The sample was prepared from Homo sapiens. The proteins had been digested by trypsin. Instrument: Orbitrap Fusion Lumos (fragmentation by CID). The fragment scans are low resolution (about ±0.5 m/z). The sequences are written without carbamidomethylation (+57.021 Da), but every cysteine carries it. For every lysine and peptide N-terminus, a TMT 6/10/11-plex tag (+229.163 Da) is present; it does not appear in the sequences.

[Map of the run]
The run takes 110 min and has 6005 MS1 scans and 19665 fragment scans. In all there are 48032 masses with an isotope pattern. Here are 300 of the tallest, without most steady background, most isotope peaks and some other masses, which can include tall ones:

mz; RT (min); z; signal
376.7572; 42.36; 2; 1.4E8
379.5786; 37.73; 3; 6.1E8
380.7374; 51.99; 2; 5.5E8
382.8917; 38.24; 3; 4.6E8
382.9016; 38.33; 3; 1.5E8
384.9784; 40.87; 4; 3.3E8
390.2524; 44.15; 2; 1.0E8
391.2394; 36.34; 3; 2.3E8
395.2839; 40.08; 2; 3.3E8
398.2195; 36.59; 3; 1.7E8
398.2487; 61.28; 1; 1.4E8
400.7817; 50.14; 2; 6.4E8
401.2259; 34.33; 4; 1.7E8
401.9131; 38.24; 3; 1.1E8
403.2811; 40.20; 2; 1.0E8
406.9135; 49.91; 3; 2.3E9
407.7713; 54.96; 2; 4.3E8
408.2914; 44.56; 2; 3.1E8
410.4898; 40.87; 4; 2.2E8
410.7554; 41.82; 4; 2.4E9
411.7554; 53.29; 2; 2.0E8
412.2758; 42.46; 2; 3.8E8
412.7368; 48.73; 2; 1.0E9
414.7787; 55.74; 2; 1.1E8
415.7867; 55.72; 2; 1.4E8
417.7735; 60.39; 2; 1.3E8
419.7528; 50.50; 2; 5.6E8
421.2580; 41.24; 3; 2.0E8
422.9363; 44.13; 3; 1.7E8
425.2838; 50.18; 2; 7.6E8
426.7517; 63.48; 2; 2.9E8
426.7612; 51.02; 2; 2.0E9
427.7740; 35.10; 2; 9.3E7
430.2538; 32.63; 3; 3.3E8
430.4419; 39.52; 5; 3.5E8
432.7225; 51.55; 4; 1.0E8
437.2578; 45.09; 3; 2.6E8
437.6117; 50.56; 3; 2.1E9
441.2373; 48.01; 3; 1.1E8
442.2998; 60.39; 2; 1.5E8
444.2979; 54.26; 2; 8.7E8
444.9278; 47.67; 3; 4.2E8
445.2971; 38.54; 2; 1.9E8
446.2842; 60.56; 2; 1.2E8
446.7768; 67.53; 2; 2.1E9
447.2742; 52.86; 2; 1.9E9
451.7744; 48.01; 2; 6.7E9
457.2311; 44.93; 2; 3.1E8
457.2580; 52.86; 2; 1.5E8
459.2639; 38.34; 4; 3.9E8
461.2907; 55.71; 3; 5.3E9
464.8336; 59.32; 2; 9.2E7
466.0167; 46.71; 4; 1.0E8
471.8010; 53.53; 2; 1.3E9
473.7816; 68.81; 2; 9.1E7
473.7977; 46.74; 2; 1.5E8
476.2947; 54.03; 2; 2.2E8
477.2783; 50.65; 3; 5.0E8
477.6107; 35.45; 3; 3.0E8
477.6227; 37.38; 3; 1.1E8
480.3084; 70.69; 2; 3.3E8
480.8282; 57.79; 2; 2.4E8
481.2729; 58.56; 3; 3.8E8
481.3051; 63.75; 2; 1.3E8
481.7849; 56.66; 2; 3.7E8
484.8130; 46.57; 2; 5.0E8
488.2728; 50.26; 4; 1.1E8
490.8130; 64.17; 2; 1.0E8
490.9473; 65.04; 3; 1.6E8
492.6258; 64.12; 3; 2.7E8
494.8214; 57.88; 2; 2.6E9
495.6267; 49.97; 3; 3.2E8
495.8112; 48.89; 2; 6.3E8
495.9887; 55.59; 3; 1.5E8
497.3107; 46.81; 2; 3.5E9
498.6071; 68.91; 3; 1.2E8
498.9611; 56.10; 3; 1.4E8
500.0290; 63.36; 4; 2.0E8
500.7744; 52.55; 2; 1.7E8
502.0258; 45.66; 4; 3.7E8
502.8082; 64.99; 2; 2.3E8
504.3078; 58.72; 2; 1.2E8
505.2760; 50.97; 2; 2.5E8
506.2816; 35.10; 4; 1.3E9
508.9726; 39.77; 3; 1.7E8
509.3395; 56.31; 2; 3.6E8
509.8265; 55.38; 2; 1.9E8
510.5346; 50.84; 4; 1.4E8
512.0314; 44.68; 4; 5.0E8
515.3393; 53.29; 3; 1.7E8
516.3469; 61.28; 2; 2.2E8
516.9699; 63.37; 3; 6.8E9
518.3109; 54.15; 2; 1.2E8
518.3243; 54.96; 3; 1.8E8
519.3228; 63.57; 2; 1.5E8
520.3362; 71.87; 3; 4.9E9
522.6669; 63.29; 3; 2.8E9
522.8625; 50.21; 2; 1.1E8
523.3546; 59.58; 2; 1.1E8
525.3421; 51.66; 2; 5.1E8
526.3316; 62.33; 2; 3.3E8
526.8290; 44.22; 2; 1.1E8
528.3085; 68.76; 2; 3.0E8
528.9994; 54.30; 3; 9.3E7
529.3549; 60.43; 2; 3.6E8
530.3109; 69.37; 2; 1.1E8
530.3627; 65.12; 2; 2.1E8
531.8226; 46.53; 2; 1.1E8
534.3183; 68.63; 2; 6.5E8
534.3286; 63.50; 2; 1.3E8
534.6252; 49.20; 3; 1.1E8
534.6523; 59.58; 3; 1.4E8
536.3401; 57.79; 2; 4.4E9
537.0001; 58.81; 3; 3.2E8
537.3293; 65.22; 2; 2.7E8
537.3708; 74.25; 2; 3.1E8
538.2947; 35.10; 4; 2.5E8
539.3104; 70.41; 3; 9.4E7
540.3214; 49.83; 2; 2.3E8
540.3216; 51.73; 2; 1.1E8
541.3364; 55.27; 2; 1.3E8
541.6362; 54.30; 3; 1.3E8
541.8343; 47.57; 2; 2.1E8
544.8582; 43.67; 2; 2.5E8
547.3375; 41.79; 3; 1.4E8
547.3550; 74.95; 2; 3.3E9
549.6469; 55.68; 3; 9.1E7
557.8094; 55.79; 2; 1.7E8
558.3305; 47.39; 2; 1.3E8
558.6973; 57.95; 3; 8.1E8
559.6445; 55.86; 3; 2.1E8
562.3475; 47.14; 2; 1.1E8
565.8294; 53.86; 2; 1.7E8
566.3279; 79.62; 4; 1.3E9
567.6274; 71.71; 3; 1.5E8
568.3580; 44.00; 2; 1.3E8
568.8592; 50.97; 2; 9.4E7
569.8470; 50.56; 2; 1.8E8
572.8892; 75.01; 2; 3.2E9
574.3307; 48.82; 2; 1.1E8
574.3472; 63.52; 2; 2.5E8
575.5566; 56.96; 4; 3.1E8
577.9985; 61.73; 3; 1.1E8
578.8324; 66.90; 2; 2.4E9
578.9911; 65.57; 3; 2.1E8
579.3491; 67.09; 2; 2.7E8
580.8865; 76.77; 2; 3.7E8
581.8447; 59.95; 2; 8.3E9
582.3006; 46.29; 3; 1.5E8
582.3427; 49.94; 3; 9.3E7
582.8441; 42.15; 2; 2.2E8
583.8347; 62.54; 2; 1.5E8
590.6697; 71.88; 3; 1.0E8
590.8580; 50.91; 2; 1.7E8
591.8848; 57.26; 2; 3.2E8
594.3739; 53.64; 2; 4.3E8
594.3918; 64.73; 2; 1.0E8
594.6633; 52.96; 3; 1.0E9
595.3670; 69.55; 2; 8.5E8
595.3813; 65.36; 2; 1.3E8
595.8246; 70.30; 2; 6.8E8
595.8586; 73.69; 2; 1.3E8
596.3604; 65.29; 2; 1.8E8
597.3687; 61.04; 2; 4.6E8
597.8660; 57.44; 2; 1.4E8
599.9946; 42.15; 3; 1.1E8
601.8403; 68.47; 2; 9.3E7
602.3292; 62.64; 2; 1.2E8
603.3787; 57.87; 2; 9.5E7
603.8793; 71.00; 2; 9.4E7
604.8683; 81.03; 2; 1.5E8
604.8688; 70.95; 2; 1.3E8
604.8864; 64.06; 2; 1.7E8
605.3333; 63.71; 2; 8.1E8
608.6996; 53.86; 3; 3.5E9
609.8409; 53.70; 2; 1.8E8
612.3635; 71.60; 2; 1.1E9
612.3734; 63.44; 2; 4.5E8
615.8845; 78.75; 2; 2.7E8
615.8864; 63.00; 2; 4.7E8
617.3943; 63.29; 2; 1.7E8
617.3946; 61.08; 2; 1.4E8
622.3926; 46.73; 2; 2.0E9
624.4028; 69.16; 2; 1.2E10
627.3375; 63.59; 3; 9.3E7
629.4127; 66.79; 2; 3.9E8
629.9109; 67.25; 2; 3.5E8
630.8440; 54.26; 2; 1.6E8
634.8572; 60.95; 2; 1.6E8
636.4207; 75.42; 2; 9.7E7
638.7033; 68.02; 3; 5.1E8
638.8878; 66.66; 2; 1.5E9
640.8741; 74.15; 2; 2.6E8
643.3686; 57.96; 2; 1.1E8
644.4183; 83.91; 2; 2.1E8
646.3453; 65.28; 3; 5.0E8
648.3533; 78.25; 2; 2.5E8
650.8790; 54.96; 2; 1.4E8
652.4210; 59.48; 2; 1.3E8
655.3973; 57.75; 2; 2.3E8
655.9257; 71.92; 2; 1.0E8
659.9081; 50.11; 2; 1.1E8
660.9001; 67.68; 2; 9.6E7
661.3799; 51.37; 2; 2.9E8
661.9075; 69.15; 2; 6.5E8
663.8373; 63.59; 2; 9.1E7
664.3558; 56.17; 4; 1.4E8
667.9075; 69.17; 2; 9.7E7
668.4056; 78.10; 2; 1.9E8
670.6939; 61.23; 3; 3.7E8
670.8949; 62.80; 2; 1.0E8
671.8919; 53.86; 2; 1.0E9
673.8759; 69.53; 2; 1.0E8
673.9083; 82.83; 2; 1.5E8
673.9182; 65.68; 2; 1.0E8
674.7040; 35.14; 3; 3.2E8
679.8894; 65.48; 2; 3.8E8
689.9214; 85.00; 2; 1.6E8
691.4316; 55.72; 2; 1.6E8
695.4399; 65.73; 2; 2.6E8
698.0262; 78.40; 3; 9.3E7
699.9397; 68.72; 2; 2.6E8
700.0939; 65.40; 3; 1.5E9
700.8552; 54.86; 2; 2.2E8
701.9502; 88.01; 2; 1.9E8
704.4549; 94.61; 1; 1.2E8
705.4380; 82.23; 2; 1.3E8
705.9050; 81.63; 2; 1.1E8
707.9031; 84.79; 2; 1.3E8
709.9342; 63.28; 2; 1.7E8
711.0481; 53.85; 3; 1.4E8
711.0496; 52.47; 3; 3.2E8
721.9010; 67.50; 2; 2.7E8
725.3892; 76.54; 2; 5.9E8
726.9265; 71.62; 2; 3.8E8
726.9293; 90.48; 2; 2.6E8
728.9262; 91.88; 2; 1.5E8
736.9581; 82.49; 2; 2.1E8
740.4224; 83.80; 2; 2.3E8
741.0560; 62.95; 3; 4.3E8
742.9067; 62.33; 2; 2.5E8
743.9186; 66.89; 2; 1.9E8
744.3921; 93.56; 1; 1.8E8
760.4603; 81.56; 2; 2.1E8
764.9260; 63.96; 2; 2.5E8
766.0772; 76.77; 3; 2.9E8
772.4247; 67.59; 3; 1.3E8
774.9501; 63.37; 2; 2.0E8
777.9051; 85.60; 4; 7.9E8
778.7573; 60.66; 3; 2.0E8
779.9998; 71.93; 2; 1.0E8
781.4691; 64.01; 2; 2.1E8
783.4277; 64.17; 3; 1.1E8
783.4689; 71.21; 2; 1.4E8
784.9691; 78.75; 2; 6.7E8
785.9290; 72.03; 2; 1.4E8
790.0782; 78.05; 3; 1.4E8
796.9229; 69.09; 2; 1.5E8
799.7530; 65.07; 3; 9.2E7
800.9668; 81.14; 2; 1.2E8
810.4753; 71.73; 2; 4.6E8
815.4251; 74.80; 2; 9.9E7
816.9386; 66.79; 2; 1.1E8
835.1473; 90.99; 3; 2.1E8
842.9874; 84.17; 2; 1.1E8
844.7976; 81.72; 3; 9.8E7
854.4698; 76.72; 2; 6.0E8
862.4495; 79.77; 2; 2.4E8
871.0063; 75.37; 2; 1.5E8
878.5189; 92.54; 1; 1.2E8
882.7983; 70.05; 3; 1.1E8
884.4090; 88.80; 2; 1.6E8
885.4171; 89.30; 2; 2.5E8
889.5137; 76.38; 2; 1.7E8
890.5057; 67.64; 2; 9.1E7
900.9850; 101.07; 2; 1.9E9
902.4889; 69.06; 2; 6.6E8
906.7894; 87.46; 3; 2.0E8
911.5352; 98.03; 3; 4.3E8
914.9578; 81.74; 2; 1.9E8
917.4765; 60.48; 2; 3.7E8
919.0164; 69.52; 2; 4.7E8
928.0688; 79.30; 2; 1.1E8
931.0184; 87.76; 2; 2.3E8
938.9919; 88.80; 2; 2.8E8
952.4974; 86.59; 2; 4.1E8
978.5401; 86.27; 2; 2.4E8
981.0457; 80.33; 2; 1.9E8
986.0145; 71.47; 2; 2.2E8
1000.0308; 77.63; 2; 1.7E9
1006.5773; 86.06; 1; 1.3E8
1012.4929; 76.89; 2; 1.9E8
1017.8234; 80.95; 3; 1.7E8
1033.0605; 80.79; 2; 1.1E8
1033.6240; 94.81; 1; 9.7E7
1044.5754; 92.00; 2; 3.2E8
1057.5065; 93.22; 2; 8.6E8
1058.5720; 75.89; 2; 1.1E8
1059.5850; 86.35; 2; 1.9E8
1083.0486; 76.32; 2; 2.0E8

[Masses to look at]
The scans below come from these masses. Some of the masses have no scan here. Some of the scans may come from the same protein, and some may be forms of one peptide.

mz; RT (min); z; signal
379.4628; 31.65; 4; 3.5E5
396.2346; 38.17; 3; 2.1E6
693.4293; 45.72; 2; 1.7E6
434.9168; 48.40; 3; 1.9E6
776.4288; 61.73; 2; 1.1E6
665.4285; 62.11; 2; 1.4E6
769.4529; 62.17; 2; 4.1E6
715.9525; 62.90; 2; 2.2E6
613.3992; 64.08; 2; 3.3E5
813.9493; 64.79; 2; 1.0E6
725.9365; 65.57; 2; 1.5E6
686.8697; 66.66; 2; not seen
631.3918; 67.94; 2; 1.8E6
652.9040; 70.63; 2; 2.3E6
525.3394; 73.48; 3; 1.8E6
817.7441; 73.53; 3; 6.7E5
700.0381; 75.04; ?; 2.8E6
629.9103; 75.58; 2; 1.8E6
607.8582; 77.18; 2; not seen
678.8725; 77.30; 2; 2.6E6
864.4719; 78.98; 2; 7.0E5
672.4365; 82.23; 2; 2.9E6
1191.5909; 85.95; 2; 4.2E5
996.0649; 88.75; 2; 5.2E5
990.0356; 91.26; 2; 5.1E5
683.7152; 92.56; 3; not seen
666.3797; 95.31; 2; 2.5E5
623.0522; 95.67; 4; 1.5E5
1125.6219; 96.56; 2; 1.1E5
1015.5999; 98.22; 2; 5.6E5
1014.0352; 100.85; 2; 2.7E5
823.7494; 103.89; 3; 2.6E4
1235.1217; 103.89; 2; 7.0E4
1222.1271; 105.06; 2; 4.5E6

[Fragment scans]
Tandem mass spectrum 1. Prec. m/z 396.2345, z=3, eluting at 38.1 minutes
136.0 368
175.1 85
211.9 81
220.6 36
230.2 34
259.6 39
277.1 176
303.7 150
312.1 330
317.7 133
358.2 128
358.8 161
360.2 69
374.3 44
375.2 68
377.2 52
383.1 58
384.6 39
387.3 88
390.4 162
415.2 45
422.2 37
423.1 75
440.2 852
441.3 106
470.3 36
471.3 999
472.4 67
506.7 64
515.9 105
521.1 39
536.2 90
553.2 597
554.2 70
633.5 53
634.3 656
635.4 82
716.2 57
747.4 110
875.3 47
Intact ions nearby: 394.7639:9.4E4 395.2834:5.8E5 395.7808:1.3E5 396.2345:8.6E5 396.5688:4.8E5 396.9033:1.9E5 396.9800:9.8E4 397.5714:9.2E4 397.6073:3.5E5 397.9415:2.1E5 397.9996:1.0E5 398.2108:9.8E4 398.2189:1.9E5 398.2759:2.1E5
Labelled peaks: 175.1 y1; 312.1 y2; 440.2 y3; 220.6 y3^2; 553.2 y4; 277.1 y4^2; 716.2 y5; 358.8 y5^2; 415.2 y6^2; 358.2 b1; 471.3 b2; 634.3 b3; 317.7 b3^2; 747.4 b4; 374.3 b4^2; 506.7 b6^2; 422.2 y3-18; 423.1 y3-17; 390.4 p-18^3; 136.0 immonium Y; 441.3 y3 13C; 472.4 b2 13C; 554.2 y4 13C; 635.4 b3 13C
Possible identities: {"QLYLQHR": "99%"}
Protein: Alpha-N-acetylglucosaminidase (NAGLU, P54802)

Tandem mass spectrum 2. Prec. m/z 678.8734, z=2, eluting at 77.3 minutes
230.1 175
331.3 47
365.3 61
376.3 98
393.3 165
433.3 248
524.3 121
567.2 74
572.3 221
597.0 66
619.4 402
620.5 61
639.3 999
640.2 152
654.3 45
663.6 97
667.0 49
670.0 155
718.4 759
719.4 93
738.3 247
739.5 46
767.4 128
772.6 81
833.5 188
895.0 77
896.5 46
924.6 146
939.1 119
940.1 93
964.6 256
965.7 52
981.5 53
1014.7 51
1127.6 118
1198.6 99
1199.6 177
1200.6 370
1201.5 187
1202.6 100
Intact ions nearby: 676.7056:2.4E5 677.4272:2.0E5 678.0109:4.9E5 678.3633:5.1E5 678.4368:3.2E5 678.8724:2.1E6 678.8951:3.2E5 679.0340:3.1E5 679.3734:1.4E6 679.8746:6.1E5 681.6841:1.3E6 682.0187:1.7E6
Labelled peaks: 376.3 y1; 433.3 y2; 619.4 y3; 718.4 y4; 833.5 y5; 964.6 y6; 393.3 b1; 524.3 b2; 639.3 b3; 738.3 b4; 924.6 b5; 981.5 b6; 365.3 a1; 896.5 a5; 670.0 p-18^2; 620.5 y3 13C; 640.2 b3 13C; 719.4 y4 13C; 965.7 y6 13C
Possible identities: {"YMDVWGK": "99%"}
Protein: Immunoglobulin mu heavy chain (P0DOX6)

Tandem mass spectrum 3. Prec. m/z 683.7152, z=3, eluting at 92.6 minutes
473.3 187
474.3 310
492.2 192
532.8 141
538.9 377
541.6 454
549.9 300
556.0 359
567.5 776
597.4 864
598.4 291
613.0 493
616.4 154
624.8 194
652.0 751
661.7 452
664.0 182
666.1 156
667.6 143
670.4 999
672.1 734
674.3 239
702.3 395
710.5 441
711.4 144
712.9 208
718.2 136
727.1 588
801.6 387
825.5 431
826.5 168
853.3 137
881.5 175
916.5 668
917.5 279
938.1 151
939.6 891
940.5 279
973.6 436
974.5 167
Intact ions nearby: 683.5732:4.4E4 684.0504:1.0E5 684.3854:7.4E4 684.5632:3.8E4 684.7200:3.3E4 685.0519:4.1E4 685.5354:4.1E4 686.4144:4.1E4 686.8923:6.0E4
Labelled peaks: 597.4 y5; 710.5 y6; 825.5 y7; 939.6 y8; 538.9 y9^2; 567.5 y10^2; 624.8 y11^2; 853.3 y15^2; 492.2 b2; 702.3 b4; 801.6 b5; 916.5 b6; 973.6 b7; 556.0 b8^2; 613.0 b9^2; 670.4 b10^2; 727.1 b11^2; 881.5 b14^2; 938.1 b15^2; 598.4 y5 13C; 711.4 y6 13C; 826.5 y7 13C; 917.5 b6 13C; 940.5 y8 13C; 974.5 b7 13C
Possible identities: {"DFPLVDGHNDLPLVLR": "99%"}
Protein: Dipeptidase 2 (DPEP2, Q9H4A9)

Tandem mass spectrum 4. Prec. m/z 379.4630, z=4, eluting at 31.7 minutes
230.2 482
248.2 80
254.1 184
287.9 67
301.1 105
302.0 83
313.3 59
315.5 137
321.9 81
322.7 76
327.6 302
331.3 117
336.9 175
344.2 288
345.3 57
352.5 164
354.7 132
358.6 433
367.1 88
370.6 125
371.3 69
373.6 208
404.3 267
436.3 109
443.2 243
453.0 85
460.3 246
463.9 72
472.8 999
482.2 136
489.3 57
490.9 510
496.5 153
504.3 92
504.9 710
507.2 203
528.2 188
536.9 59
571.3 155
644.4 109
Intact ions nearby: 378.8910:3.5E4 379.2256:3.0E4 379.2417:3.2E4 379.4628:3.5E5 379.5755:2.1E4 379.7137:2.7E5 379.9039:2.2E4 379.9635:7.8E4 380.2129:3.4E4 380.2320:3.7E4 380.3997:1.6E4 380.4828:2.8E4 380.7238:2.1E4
Labelled peaks: 507.2 y2; 254.1 y2^2; 644.4 y3; 404.3 y4^2; 472.8 y5^2; 536.9 y6^2; 344.2 b1; 443.2 b2; 571.3 b3; 354.7 b4^2; 436.3 b5^2; 504.9 b6^2; 489.3 y2-18; 463.9 y5-18^2
Possible identities: {"NVQHYHMK": "99%"}
Protein: Peptidoglycan recognition protein 1 (PGLYRP1, O75594)

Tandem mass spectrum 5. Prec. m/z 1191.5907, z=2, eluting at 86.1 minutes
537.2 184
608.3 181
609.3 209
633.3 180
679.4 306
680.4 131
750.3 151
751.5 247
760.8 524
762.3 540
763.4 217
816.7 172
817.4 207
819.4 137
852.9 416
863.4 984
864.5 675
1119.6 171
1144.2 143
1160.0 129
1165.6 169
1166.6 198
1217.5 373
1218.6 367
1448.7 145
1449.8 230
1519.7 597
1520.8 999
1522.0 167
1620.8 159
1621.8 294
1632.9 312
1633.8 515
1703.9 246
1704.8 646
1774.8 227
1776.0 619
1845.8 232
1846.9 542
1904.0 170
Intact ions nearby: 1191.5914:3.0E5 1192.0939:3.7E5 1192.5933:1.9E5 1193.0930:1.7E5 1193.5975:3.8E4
Labelled peaks: 537.2 y5; 608.3 y6; 679.4 y7; 750.3 y8; 1165.6 y12; 1519.7 y16; 760.8 y16^2; 1620.8 y17; 633.3 b4; 762.3 b5; 1217.5 b10; 1448.7 b12; 1632.9 b14; 1703.9 b15; 1774.8 b16; 1845.8 b17; 751.5 y16-18^2; 863.4 y9 or b6; 680.4 y7 13C; 763.4 b5 13C
Possible identities: {"NTGMETPTGVCAALAAAGVQPH": "90%"}
Protein: Monocyte differentiation antigen CD14 (CD14, P08571)

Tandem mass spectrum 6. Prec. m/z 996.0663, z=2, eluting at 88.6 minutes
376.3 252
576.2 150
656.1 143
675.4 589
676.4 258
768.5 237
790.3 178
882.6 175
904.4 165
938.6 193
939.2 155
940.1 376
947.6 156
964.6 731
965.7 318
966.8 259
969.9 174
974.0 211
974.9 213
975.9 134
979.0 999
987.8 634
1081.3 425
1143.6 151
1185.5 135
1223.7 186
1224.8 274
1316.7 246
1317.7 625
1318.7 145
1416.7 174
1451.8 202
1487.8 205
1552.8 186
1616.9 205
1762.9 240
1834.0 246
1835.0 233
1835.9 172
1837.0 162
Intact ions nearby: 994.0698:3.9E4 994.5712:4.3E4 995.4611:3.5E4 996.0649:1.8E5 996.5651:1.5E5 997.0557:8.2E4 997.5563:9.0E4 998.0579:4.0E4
Labelled peaks: 376.3 y1; 576.2 y3; 675.4 y4; 1223.7 y9; 768.5 b5; 882.6 b6; 1316.7 b10; 676.4 y4 13C
Possible identities: {"PLTNLNTAFDVAEK": "80%"}
Protein: Alpha-actinin-1 (ACTN1, P12814), if the peptide is right

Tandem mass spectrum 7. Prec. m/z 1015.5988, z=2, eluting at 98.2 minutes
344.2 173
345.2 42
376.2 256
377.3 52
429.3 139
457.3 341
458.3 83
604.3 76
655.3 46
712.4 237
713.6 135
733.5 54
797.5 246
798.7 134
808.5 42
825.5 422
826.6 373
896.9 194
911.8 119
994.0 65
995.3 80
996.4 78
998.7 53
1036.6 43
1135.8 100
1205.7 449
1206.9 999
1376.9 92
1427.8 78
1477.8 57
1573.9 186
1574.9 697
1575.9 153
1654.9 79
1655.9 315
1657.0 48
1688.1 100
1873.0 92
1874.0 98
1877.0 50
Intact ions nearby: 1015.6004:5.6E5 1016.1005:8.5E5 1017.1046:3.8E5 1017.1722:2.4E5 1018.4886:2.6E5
Labelled peaks: 376.2 y1; 604.3 y3; 733.5 y4; 1205.7 y8; 1573.9 y12; 344.2 b1; 457.3 b2; 655.3 b4; 712.4 b5; 825.5 b6; 1654.9 b13; 808.5 b6-17; 429.3 a2; 797.5 a6; 377.3 y1 13C; 458.3 b2 13C; 713.6 b5 13C
Possible identities: {"NLPTGIPIVYELDK": "99%"}
Protein: Phosphoglycerate mutase 1 (PGAM1, P18669) (or a close relative)

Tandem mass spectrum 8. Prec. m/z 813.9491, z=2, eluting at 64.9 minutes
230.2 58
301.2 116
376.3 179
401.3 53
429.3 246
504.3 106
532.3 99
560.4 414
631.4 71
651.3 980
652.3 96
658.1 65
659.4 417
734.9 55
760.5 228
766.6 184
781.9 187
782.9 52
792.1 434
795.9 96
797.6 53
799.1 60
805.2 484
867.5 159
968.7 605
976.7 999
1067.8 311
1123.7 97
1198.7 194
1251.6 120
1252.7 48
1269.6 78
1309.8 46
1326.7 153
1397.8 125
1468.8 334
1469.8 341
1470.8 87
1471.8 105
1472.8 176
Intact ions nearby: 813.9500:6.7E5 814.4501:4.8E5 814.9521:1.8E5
Labelled peaks: 376.3 y1; 504.3 y2; 651.3 y3; 766.6 y4; 867.5 y5; 968.7 y6; 1067.8 y7; 1198.7 y8; 1326.7 y9; 301.2 b1; 429.3 b2; 560.4 b3; 659.4 b4; 760.5 b5; 976.7 b7; 1123.7 b8; 1251.6 b9; 1309.8 y9-17; 401.3 a2; 532.3 a3; 631.4 a4; 805.2 p-18^2; 652.3 y3 13C; 1252.7 b9 13C
Possible identities: {"AQMVTTDFQK": "99%"}
Protein: Proteasome subunit beta type-3 (PSMB3, P49720)

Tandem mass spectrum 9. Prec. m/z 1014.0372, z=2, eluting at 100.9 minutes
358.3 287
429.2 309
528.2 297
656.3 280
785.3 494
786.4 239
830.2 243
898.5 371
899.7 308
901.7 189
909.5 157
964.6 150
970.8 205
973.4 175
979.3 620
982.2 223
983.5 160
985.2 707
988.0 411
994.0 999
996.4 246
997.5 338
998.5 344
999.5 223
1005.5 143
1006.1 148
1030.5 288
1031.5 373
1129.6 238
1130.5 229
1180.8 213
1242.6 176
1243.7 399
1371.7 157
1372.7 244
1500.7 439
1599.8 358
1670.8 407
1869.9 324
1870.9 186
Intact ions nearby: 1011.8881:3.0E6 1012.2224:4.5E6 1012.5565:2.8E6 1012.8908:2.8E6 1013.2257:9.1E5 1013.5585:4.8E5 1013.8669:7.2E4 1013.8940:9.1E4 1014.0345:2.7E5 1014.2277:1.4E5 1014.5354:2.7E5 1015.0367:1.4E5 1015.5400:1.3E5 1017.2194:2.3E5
Labelled peaks: 830.2 y6; 1030.5 y8; 1129.6 y9; 1242.6 y10; 1371.7 y11; 358.3 b1; 429.2 b2; 528.2 b3; 656.3 b4; 785.3 b5; 898.5 b6; 997.5 b7; 1180.8 b9-17; 786.4 b5 13C
Possible identities: {"QAVQELVSLYYEEAR": "99%"}
Protein: Alpha-N-acetylglucosaminidase (NAGLU, P54802)

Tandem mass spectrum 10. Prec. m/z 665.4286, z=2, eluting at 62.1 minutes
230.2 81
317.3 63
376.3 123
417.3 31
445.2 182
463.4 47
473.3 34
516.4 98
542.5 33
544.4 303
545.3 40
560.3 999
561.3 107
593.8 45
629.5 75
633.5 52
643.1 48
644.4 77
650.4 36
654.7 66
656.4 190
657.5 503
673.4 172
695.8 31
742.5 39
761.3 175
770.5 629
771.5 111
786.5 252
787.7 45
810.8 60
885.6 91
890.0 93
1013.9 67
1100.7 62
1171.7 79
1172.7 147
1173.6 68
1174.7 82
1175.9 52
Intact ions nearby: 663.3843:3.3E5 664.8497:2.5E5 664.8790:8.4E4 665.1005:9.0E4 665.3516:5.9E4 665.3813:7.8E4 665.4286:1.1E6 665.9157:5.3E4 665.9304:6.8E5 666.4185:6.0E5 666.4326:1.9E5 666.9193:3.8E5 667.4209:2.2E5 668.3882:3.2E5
Labelled peaks: 376.3 y1; 463.4 y2; 560.3 y3; 673.4 y4; 786.5 y5; 885.6 y6; 317.3 b1; 445.2 b2; 544.4 b3; 657.5 b4; 770.5 b5; 542.5 y3-18; 417.3 a2; 516.4 a3; 629.5 a4; 742.5 a5; 545.3 b3 13C; 561.3 y3 13C; 771.5 b5 13C; 787.7 y5 13C
Possible identities: {"SQVLLPSK": "99%"}
Protein: Immunoglobulin mu heavy chain (P0DOX6) (or a close relative)

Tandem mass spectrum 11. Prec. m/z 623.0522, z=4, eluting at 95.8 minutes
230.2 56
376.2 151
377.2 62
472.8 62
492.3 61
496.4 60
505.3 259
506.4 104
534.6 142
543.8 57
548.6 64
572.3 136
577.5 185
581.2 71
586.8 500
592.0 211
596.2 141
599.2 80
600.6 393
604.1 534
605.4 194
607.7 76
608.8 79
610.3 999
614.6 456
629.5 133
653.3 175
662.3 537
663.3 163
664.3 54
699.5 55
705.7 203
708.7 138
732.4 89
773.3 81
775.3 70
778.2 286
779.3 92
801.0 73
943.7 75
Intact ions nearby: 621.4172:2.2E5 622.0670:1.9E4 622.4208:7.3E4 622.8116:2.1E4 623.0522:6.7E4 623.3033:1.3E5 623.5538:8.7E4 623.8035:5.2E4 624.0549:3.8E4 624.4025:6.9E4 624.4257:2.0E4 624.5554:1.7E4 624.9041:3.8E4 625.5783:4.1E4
Labelled peaks: 376.2 y1; 505.3 y2; 732.4 y4; 586.8 y7^2; 708.7 y9^2; 801.0 y11^2; 662.3 b4; 775.3 b5; 506.4 y2 13C; 663.3 b4 13C
Possible identities: {"MVSDINNAWGCLEQVEK with a calcium ion in place of two protons (+37.947 Da) (unlocalised)": "90%"}
Protein: Alpha-actinin-1 (ACTN1, P12814)

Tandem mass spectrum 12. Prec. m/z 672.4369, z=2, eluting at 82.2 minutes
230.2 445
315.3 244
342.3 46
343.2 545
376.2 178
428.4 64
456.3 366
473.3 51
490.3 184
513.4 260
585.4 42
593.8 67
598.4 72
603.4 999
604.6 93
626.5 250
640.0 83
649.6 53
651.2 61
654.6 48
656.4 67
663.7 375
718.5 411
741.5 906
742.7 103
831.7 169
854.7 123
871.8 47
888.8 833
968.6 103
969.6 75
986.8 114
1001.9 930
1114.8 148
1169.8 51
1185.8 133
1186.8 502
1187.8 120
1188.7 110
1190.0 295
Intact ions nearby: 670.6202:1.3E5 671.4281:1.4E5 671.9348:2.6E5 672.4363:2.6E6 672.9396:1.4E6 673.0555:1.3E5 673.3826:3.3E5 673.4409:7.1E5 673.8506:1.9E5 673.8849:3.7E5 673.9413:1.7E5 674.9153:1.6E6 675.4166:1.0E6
Labelled peaks: 376.2 y1; 490.3 y2; 603.4 y3; 718.5 y4; 831.7 y5; 888.8 y6; 1001.9 y7; 343.2 b1; 456.3 b2; 513.4 b3; 626.5 b4; 741.5 b5; 854.7 b6; 968.6 b7; 473.3 y2-17; 585.4 y3-18; 315.3 a1; 428.4 a2; 598.4 a4; 663.7 p-18^2; 604.6 y3 13C; 742.7 b5 13C; 969.6 b7 13C
Possible identities: {"IIGIDLNK": "99%"}
Protein: All-trans-retinol dehydrogenase [NAD(+)] ADH7 (ADH7, P40394)

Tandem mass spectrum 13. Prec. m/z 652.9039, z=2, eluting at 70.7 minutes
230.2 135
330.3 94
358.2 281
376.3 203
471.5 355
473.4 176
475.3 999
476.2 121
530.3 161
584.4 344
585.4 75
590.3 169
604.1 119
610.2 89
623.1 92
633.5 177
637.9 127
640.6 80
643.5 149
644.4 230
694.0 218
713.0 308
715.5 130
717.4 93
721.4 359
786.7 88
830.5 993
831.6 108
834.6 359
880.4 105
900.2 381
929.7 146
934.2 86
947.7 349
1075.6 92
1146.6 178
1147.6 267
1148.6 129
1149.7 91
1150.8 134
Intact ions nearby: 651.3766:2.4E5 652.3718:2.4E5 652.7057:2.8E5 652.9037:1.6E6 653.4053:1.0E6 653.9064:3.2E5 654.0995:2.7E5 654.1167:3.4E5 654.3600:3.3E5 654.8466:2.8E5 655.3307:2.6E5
Labelled peaks: 376.3 y1; 475.3 y2; 590.3 y3; 721.4 y4; 834.6 y5; 947.7 y6; 358.2 b1; 471.5 b2; 584.4 b3; 715.5 b4; 830.5 b5; 330.3 a1; 476.2 y2 13C; 585.4 b3 13C; 831.6 b5 13C
Possible identities: {"QLIMDVK": "99%"}
Protein: Solute carrier family 15 member 2 (SLC15A2, Q16348)

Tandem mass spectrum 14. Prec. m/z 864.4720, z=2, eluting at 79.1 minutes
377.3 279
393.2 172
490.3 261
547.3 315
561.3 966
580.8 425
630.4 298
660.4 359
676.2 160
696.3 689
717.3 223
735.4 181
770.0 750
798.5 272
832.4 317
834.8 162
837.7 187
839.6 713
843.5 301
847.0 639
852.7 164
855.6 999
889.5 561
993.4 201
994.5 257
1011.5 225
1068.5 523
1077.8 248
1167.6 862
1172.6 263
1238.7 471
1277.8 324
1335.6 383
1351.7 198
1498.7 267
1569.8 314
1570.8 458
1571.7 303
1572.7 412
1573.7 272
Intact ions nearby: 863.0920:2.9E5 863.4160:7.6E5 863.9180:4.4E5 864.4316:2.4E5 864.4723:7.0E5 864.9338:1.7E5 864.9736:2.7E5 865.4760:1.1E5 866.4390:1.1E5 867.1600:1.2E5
Labelled peaks: 561.3 y4; 839.6 y6; 1011.5 y8; 1068.5 y9; 1238.7 y11; 1351.7 y12; 377.3 b1; 490.3 b2; 547.3 b3; 660.4 b4; 717.3 b5; 889.5 b7; 1167.6 b9; 993.4 y8-18; 994.5 y8-17; 676.2 y5 or y12^2; 855.6 p-18^2
Possible identities: {"FIGIGGDYDGAGK": "99%"}
Protein: Dipeptidase 2 (DPEP2, Q9H4A9)

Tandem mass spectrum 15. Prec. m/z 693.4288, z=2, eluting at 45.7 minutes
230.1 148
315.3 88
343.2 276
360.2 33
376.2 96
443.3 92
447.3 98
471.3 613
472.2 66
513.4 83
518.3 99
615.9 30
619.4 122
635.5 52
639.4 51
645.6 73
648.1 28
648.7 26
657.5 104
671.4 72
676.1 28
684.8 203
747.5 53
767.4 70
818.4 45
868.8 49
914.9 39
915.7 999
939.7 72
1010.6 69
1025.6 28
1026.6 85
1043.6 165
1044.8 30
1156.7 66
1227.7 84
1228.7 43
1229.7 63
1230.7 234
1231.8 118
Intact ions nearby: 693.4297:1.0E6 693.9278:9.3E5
Labelled peaks: 376.2 y1; 447.3 y2; 518.3 y3; 619.4 y4; 747.5 y5; 818.4 y6; 915.7 y7; 1043.6 y8; 343.2 b1; 471.3 b2; 639.4 b4; 767.4 b5; 939.7 b7; 1010.6 b8; 1025.6 y8-18; 1026.6 y8-17; 513.4 y8-18^2; 315.3 a1; 443.3 a2; 472.2 b2 13C
Possible identities: {"LQPAQTAAK": "99%"}
Protein: Alkaline phosphatase, placental type (ALPP, P05187) (or a close relative)

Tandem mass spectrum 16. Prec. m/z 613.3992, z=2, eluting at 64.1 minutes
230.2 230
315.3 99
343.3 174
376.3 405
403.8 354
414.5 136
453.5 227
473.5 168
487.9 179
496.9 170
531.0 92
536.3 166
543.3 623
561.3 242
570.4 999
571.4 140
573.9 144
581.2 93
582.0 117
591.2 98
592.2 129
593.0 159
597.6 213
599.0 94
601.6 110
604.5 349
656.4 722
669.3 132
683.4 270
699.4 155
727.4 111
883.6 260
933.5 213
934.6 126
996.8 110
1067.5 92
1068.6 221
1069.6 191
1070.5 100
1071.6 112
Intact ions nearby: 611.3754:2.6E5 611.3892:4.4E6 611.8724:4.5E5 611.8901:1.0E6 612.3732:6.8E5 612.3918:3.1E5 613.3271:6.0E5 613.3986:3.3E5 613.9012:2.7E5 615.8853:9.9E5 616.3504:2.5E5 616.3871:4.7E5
Labelled peaks: 376.3 y1; 570.4 y3; 683.4 y4; 883.6 y6; 343.3 b1; 543.3 b3; 656.4 b4; 315.3 a1; 604.5 p-18^2; 571.4 y3 13C
Possible identities: {"IAELPPK": "99%"}
Protein: Immunoglobulin mu heavy chain (P0DOX6) (or a close relative)

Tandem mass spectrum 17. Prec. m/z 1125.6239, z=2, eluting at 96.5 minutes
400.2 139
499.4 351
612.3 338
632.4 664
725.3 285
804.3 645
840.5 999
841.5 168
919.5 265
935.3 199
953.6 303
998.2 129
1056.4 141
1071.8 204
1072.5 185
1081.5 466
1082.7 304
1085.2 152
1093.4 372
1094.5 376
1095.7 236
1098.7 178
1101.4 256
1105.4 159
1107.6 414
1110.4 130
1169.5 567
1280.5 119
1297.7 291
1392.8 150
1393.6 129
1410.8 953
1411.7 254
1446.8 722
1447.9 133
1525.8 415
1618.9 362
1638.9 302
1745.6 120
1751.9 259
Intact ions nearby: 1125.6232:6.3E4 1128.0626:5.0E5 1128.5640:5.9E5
Labelled peaks: 632.4 y4; 804.3 y6; 919.5 y7; 1169.5 y9; 1297.7 y10; 1410.8 y11; 1525.8 y12; 1638.9 y13; 1751.9 y14; 400.2 b2; 499.4 b3; 612.3 b4; 725.3 b5; 840.5 b6; 953.6 b7; 1446.8 b11; 1618.9 b13; 1392.8 y11-18; 841.5 b6 13C; 1393.6 y11-18 13C; 1411.7 y11 13C; 1447.9 b11 13C
Possible identities: {"GLVLLDLQSYDGDAQGK": "99%"}
Protein: Spermine synthase (SMS, P52788)

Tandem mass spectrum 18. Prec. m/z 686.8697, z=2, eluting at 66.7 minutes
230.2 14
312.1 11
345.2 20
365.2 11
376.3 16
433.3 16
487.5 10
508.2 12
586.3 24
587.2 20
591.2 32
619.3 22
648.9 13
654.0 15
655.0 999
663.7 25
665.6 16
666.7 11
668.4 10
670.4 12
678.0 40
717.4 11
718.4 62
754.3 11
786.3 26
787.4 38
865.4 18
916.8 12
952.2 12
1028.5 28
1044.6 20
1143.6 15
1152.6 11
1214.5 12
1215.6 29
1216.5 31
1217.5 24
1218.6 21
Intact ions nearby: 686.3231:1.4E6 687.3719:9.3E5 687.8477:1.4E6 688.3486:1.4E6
Against scan 2, this peptide measures about 15.99 Da heavier. The peaks in common include that scan's y1, y2, y3 and y4. Moved by the same mass: scan 2's b4 to 754.3.
Labelled peaks: 376.3 y1; 433.3 y2; 619.3 y3; 718.4 y4; 754.3 b4; 678.0 p-18^2
Possible identities: {"YM[Oxidation]DVWGK": "90%"}
Protein: Immunoglobulin mu heavy chain (P0DOX6)

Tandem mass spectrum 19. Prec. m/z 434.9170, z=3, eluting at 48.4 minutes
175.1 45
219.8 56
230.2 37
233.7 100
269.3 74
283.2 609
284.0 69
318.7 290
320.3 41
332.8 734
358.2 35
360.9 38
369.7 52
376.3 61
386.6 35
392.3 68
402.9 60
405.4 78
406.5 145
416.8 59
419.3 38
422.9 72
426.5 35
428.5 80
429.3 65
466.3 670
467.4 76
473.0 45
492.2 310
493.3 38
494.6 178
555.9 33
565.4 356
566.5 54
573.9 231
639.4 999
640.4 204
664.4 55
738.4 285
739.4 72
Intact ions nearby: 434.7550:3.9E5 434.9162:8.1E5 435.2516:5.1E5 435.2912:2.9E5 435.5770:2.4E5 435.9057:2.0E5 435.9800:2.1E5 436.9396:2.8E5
Labelled peaks: 175.1 y1; 492.2 y4; 639.4 y5; 320.3 y5^2; 738.4 y6; 369.7 y6^2; 419.3 y7^2; 466.3 b2; 233.7 b2^2; 565.4 b3; 283.2 b3^2; 664.4 b4; 332.8 b4^2; 406.5 b5^2; 467.4 b2 13C; 493.3 y4 13C; 566.5 b3 13C; 640.4 y5 13C; 739.4 y6 13C
Possible identities: {"VHVVFSTER": "99%"}
Protein: Retinoic acid receptor responder protein 1 (RARRES1, P49788)

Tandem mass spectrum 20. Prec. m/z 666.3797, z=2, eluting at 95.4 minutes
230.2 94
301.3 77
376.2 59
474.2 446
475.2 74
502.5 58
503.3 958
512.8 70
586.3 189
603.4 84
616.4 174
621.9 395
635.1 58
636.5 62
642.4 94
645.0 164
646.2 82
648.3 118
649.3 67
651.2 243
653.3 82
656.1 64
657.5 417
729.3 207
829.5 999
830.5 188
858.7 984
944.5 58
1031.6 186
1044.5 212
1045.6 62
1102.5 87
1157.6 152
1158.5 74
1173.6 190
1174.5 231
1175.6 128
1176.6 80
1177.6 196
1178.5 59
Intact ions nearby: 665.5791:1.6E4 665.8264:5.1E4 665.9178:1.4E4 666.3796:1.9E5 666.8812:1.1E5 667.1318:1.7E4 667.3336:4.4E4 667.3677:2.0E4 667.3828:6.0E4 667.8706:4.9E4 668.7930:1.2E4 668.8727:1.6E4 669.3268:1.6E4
Labelled peaks: 474.2 y3; 603.4 y4; 829.5 y6; 944.5 y7; 1031.6 y8; 301.3 b1; 503.3 b3; 616.4 b4; 729.3 b5; 858.7 b6; 1044.5 b7; 1157.6 b8; 586.3 y4-17; 657.5 p-18^2; 830.5 y6 13C; 1045.6 b7 13C; 1158.5 b8 13C
Possible identities: {"ASDLLEWIR": "99%"}
Protein: Alpha-actinin-1 (ACTN1, P12814) (or a close relative)

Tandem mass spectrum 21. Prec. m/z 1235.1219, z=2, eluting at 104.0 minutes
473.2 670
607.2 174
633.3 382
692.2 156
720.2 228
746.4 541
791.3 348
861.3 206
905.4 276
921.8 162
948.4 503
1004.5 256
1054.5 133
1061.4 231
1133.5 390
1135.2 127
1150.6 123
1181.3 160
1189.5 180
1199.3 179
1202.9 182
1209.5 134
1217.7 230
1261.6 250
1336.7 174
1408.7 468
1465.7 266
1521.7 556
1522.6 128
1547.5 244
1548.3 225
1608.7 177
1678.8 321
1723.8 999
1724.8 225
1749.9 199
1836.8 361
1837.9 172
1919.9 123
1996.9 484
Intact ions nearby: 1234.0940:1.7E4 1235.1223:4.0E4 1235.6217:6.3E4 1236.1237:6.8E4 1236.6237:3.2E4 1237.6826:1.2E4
Labelled peaks: 473.2 y2; 633.3 y3; 746.4 y4; 861.3 y5; 948.4 y6; 1061.4 y7; 1336.7 y9; 1465.7 y10; 1678.8 y13; 1749.9 y14; 1919.9 y16; 607.2 b3; 720.2 b4; 791.3 b5; 905.4 b7; 1004.5 b8; 1133.5 b9; 1261.6 b10; 1408.7 b11; 1521.7 b12; 1608.7 b13; 1723.8 b14; 1836.8 b15; 1996.9 b16; 692.2 a4; 1522.6 b12 13C; 1724.8 b14 13C; 1837.9 b15 13C
Possible identities: {"CCGLAGGVEQFISDICPK": "99%"}
Protein: CD9 antigen (CD9, P21926)

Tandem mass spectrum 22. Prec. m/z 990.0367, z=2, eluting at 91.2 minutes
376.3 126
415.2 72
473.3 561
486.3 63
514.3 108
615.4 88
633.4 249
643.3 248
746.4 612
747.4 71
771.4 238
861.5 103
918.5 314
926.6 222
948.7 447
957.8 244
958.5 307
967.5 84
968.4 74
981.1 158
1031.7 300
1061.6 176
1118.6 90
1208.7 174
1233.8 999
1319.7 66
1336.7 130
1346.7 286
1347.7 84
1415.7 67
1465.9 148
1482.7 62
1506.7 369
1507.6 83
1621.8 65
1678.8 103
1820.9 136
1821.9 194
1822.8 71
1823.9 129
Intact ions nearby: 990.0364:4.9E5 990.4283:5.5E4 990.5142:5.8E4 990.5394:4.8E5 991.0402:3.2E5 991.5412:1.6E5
Relative to scan 21, the neutral mass is about 490.17 Da lighter. Recurring here: scan 21's y3, y4, y5, y6, y7, y9, y10 and y13. Moved by the same mass: scan 21's b7 to 415.2 (b3 here), b8 to 514.3 (b4 here), b9 to 643.3 (b5 here), b10 to 771.4 (b6 here), b11 to 918.5 (b7 here).
Labelled peaks: 376.3 y1; 473.3 y2; 633.4 y3; 746.4 y4; 861.5 y5; 948.7 y6; 1061.6 y7; 1208.7 y8; 1336.7 y9; 1465.9 y10; 1621.8 y12; 1678.8 y13; 415.2 b3; 514.3 b4; 643.3 b5; 771.4 b6; 918.5 b7; 1031.7 b8; 1118.6 b9; 1346.7 b11; 1506.7 b12; 1319.7 y9-17; 486.3 a4; 615.4 a5 or y3-18; 981.1 p-18^2; 747.4 y4 13C; 1347.7 b11 13C; 1507.6 b12 13C
Possible identities: {"AGGVEQFISDICPK": "99%"}
Protein: CD9 antigen (CD9, P21926)

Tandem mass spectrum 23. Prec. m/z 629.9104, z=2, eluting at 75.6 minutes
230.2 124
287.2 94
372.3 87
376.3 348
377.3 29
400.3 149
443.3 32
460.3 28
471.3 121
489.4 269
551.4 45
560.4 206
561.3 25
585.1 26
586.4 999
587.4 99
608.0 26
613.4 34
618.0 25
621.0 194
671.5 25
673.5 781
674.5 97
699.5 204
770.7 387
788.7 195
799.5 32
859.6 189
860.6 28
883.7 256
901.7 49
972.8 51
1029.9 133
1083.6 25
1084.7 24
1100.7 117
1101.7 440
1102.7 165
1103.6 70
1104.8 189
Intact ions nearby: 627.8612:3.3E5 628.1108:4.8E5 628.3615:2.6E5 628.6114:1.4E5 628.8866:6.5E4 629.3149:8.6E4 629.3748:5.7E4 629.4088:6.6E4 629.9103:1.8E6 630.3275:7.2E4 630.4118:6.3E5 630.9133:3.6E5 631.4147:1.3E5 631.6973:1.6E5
Labelled peaks: 376.3 y1; 489.4 y2; 560.4 y3; 673.5 y4; 788.7 y5; 859.6 y6; 972.8 y7; 287.2 b1; 400.3 b2; 471.3 b3; 586.4 b4; 699.5 b5; 770.7 b6; 883.7 b7; 372.3 a2; 443.3 a3; 671.5 a5; 621.0 p-18^2; 377.3 y1 13C; 561.3 y3 13C; 587.4 b4 13C; 674.5 y4 13C; 860.6 y6 13C
Possible identities: {"GLADLAIK": "99%"}
Protein: Polyunsaturated fatty acid lipoxygenase ALOX15 (ALOX15, P16050)

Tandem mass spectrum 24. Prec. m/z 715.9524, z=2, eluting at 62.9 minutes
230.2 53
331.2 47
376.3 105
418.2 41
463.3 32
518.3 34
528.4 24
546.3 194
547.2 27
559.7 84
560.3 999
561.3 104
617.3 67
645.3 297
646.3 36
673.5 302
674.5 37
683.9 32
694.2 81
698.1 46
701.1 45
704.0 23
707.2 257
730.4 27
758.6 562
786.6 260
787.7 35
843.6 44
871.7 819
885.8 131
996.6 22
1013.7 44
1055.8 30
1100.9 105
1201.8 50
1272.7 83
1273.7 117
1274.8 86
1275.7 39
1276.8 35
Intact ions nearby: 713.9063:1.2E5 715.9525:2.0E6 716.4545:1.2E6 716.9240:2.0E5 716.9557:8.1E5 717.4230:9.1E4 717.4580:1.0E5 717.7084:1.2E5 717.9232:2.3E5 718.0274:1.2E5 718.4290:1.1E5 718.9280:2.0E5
Against scan 10, the neutral mass is about 101.05 Da heavier. Recurring here: scan 10's y1, y2, y3, y4, y5 and y6. Moved by the same mass: scan 10's b1 to 418.2 (b2 here), b2 to 546.3 (b3 here), b3 to 645.3 (b4 here), b4 to 758.6 (b5 here), b5 to 871.7 (b6 here).
Labelled peaks: 376.3 y1; 463.3 y2; 560.3 y3; 673.5 y4; 786.6 y5; 885.8 y6; 1013.7 y7; 1100.9 y8; 331.2 b1; 418.2 b2; 546.3 b3; 645.3 b4; 758.6 b5; 871.7 b6; 1055.8 b8; 996.6 y7-17; 528.4 b3-18; 518.3 a3; 617.3 a4; 730.4 a5; 843.6 a6; 707.2 p-18^2; 547.2 b3 13C; 561.3 y3 13C; 646.3 b4 13C; 674.5 y4 13C; 787.7 y5 13C
Possible identities: {"TSQVLLPSK": "99%"}
Protein: Immunoglobulin mu heavy chain (P0DOX6) (or a close relative)

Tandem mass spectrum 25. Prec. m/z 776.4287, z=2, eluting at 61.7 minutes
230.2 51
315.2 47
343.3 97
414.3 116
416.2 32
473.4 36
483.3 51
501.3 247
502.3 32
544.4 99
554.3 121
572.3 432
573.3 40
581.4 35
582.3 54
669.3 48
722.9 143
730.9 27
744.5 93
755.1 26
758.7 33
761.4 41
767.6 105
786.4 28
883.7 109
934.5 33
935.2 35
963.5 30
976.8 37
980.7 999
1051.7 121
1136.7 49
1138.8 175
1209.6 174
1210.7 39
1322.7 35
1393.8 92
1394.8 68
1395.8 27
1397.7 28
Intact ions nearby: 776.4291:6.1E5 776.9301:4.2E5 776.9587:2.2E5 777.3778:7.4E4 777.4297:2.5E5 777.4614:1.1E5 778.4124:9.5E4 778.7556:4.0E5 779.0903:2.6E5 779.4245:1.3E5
Labelled peaks: 416.2 y4; 786.4 y7; 883.7 y8; 980.7 y9; 1051.7 y10; 1138.8 y11; 1209.6 y12; 343.3 b1; 414.3 b2; 501.3 b3; 572.3 b4; 669.3 b5; 976.8 b8; 1136.7 b9; 963.5 y9-17; 483.3 b3-18; 554.3 b4-18; 315.2 a1; 473.4 a3; 544.4 a4; 767.6 p-18^2; 502.3 b3 13C; 573.3 b4 13C; 1210.7 y12 13C
Possible identities: {"LASAPPPLCPSGR": "99%"}
Protein: 5'-3' exonuclease PLD3 (PLD3, Q8IV08)

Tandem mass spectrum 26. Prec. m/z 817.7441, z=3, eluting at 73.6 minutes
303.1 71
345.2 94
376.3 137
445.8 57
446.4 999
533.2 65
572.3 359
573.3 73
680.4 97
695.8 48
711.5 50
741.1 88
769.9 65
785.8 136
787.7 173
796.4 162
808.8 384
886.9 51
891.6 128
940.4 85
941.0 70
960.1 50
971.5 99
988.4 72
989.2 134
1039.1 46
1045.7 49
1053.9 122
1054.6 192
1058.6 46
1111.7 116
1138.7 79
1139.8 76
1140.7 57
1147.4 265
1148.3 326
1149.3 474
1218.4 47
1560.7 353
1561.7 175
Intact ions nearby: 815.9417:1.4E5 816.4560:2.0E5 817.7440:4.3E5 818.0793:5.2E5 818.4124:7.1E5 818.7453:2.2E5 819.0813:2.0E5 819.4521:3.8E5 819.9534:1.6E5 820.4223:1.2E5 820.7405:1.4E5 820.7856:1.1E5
Labelled peaks: 376.3 y1; 572.3 y3; 891.6 y5; 446.4 y5^2; 741.1 y10^2; 960.1 y13^2; 988.4 y14^2; 1053.9 y15^2; 345.2 b1; 533.2 b3; 680.4 b4; 971.5 b6; 1058.6 b7; 1218.4 b8; 1560.7 b11; 940.4 b13^2; 989.2 b14^2; 711.5 y4-17; 573.3 y3 13C; 1561.7 b11 13C
Possible identities: {"DMGFQYSCINDYRPVK": "99%"}
Protein: ADP-ribosyl cyclase/cyclic ADP-ribose hydrolase 2 (BST1, Q10588)

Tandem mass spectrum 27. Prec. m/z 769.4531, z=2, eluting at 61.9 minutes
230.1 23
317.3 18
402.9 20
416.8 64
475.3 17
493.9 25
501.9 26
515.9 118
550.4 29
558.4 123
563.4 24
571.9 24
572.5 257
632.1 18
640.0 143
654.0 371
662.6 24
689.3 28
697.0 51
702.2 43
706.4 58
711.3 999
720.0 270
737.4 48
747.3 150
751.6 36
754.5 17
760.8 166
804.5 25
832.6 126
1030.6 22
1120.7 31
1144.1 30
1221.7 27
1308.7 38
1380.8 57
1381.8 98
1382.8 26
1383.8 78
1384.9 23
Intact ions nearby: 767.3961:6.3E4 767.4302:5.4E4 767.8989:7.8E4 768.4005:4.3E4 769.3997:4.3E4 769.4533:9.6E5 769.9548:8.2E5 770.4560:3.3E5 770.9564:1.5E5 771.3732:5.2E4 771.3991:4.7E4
Labelled peaks: 706.4 y6; 1120.7 y8; 1221.7 y9; 317.3 b1; 475.3 b3; 832.6 b4; 1030.6 b6; 515.9 b6^2; 572.5 b7^2; 654.0 b8^2; 711.3 b9^2; 689.3 y6-17; 804.5 a4; 760.8 p-18^2
Possible identities: {"STGKPTLYNV": "99%"}
Protein: Immunoglobulin mu heavy chain (P0DOX6)

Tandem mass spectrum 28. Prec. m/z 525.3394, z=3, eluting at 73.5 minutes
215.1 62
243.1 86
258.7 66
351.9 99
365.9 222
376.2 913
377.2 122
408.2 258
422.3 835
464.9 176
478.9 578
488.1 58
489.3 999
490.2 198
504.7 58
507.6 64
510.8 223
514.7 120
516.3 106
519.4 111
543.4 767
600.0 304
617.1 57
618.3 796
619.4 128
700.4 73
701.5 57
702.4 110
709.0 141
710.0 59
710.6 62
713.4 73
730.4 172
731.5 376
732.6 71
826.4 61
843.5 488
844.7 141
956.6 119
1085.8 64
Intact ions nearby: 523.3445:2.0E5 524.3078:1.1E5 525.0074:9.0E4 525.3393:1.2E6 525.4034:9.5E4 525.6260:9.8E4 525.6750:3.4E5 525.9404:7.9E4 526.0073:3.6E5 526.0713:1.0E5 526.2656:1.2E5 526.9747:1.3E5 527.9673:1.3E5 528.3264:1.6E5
Labelled peaks: 730.4 y6; 365.9 y6^2; 843.5 y7; 422.3 y7^2; 956.6 y8; 478.9 y8^2; 618.3 b3; 731.5 b4; 700.4 b10^2; 519.4 p-18^3; 619.4 b3 13C; 732.6 b4 13C; 844.7 y7 13C
Possible identities: {"LFQLLLEITVR": "90%"}
Protein: E3 ubiquitin-protein ligase MYCBP2 (MYCBP2, O75592)

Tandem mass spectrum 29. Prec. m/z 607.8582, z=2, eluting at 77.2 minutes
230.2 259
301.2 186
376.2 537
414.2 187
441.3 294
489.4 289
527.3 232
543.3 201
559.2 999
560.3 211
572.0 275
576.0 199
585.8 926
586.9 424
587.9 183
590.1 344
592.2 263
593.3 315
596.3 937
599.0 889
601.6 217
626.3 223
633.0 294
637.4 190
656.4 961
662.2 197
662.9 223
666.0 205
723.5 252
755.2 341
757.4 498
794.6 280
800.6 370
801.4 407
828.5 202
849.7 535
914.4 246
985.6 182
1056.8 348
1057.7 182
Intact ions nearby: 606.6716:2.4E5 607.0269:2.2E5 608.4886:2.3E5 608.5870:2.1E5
Labelled peaks: 559.2 y4; 801.4 y6; 914.4 y7; 301.2 b1; 414.2 b2; 527.3 b3; 656.4 b4; 757.4 b5; 441.3 y3-17; 599.0 p-18^2; 560.3 y4 13C
Possible identities: {"ALLETPWR": "98%"}
Protein: Transport and Golgi organization protein 2 homolog (TANGO2, Q6ICL3)

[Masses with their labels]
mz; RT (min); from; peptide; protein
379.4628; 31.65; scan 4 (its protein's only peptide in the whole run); NVQHYHMK; PGLYRP1 (rests on one peptide)
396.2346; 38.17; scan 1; QLYLQHR; NAGLU
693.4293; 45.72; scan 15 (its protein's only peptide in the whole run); LQPAQTAAK; ALPP (or a close relative) (rests on one peptide)
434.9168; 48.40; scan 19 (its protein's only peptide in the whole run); VHVVFSTER; RARRES1 (rests on one peptide)
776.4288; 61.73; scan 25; LASAPPPLCPSGR; PLD3
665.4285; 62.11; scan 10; SQVLLPSK; Immunoglobulin mu heavy chain (P0DOX6) (or a close relative)
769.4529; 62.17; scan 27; STGKPTLYNV; Immunoglobulin mu heavy chain (P0DOX6)
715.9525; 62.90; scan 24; TSQVLLPSK; Immunoglobulin mu heavy chain (P0DOX6) (or a close relative)
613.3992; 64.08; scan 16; IAELPPK; Immunoglobulin mu heavy chain (P0DOX6) (or a close relative)
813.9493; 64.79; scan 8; AQMVTTDFQK; PSMB3
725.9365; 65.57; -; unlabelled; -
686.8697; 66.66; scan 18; YM[Oxidation]DVWGK; Immunoglobulin mu heavy chain (P0DOX6)
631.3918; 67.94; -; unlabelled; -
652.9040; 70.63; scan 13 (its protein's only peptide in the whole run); QLIMDVK; SLC15A2 (rests on one peptide)
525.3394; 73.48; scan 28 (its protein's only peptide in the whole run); LFQLLLEITVR; MYCBP2 (rests on one peptide)
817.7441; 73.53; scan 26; DMGFQYSCINDYRPVK; BST1
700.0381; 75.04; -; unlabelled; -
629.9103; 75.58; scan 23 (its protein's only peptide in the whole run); GLADLAIK; ALOX15 (rests on one peptide)
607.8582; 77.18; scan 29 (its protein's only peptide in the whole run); ALLETPWR; TANGO2 (rests on one peptide)
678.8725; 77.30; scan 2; YMDVWGK; Immunoglobulin mu heavy chain (P0DOX6)
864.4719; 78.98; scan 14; FIGIGGDYDGAGK; DPEP2
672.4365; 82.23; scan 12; IIGIDLNK; ADH7
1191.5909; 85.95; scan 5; NTGMETPTGVCAALAAAGVQPH; CD14
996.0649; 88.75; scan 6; PLTNLNTAFDVAEK (uncertain); ACTN1, if the peptide is right
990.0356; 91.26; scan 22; AGGVEQFISDICPK; CD9
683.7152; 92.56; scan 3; DFPLVDGHNDLPLVLR; DPEP2
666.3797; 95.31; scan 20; ASDLLEWIR; ACTN1 (or a close relative)
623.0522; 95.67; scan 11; MVSDINNAWGCLEQVEK plus a calcium ion in place of two protons (+37.947 Da), site not determined; ACTN1
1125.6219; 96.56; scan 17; GLVLLDLQSYDGDAQGK; SMS
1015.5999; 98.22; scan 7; NLPTGIPIVYELDK; PGAM1 (or a close relative)
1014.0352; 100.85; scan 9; QAVQELVSLYYEEAR; NAGLU
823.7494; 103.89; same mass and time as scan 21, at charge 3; CCGLAGGVEQFISDICPK; CD9
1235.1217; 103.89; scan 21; CCGLAGGVEQFISDICPK; CD9
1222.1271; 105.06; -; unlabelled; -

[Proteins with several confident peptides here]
- Scans 1 and 9: 2 peptides of Alpha-N-acetylglucosaminidase (NAGLU, P54802). These scans cover residues 222-228 and 566-580 of its 743 residues.
- Scans 2, 10, 16, 18, 24 and 27: 5 peptides of Immunoglobulin mu heavy chain (P0DOX6). These scans cover residues 112-118, 193-201, 231-237 and 555-564 of its 576 residues. 3 of the peptides could also come from a close relative.
- Scans 3 and 14: 2 peptides of Dipeptidase 2 (DPEP2, Q9H4A9). These scans cover residues 82-97 and 345-357 of its 486 residues.
- Scans 11 and 20: 2 peptides of Alpha-actinin-1 (ACTN1, P12814). These scans cover residues 283-291 and 360-376 of its 892 residues. 1 of the peptides could also come from a close relative. Scan 6 may belong here too.
- Scans 21 and 22: 2 peptides of CD9 antigen (CD9, P21926). These scans cover residues 152-169 of its 228 residues.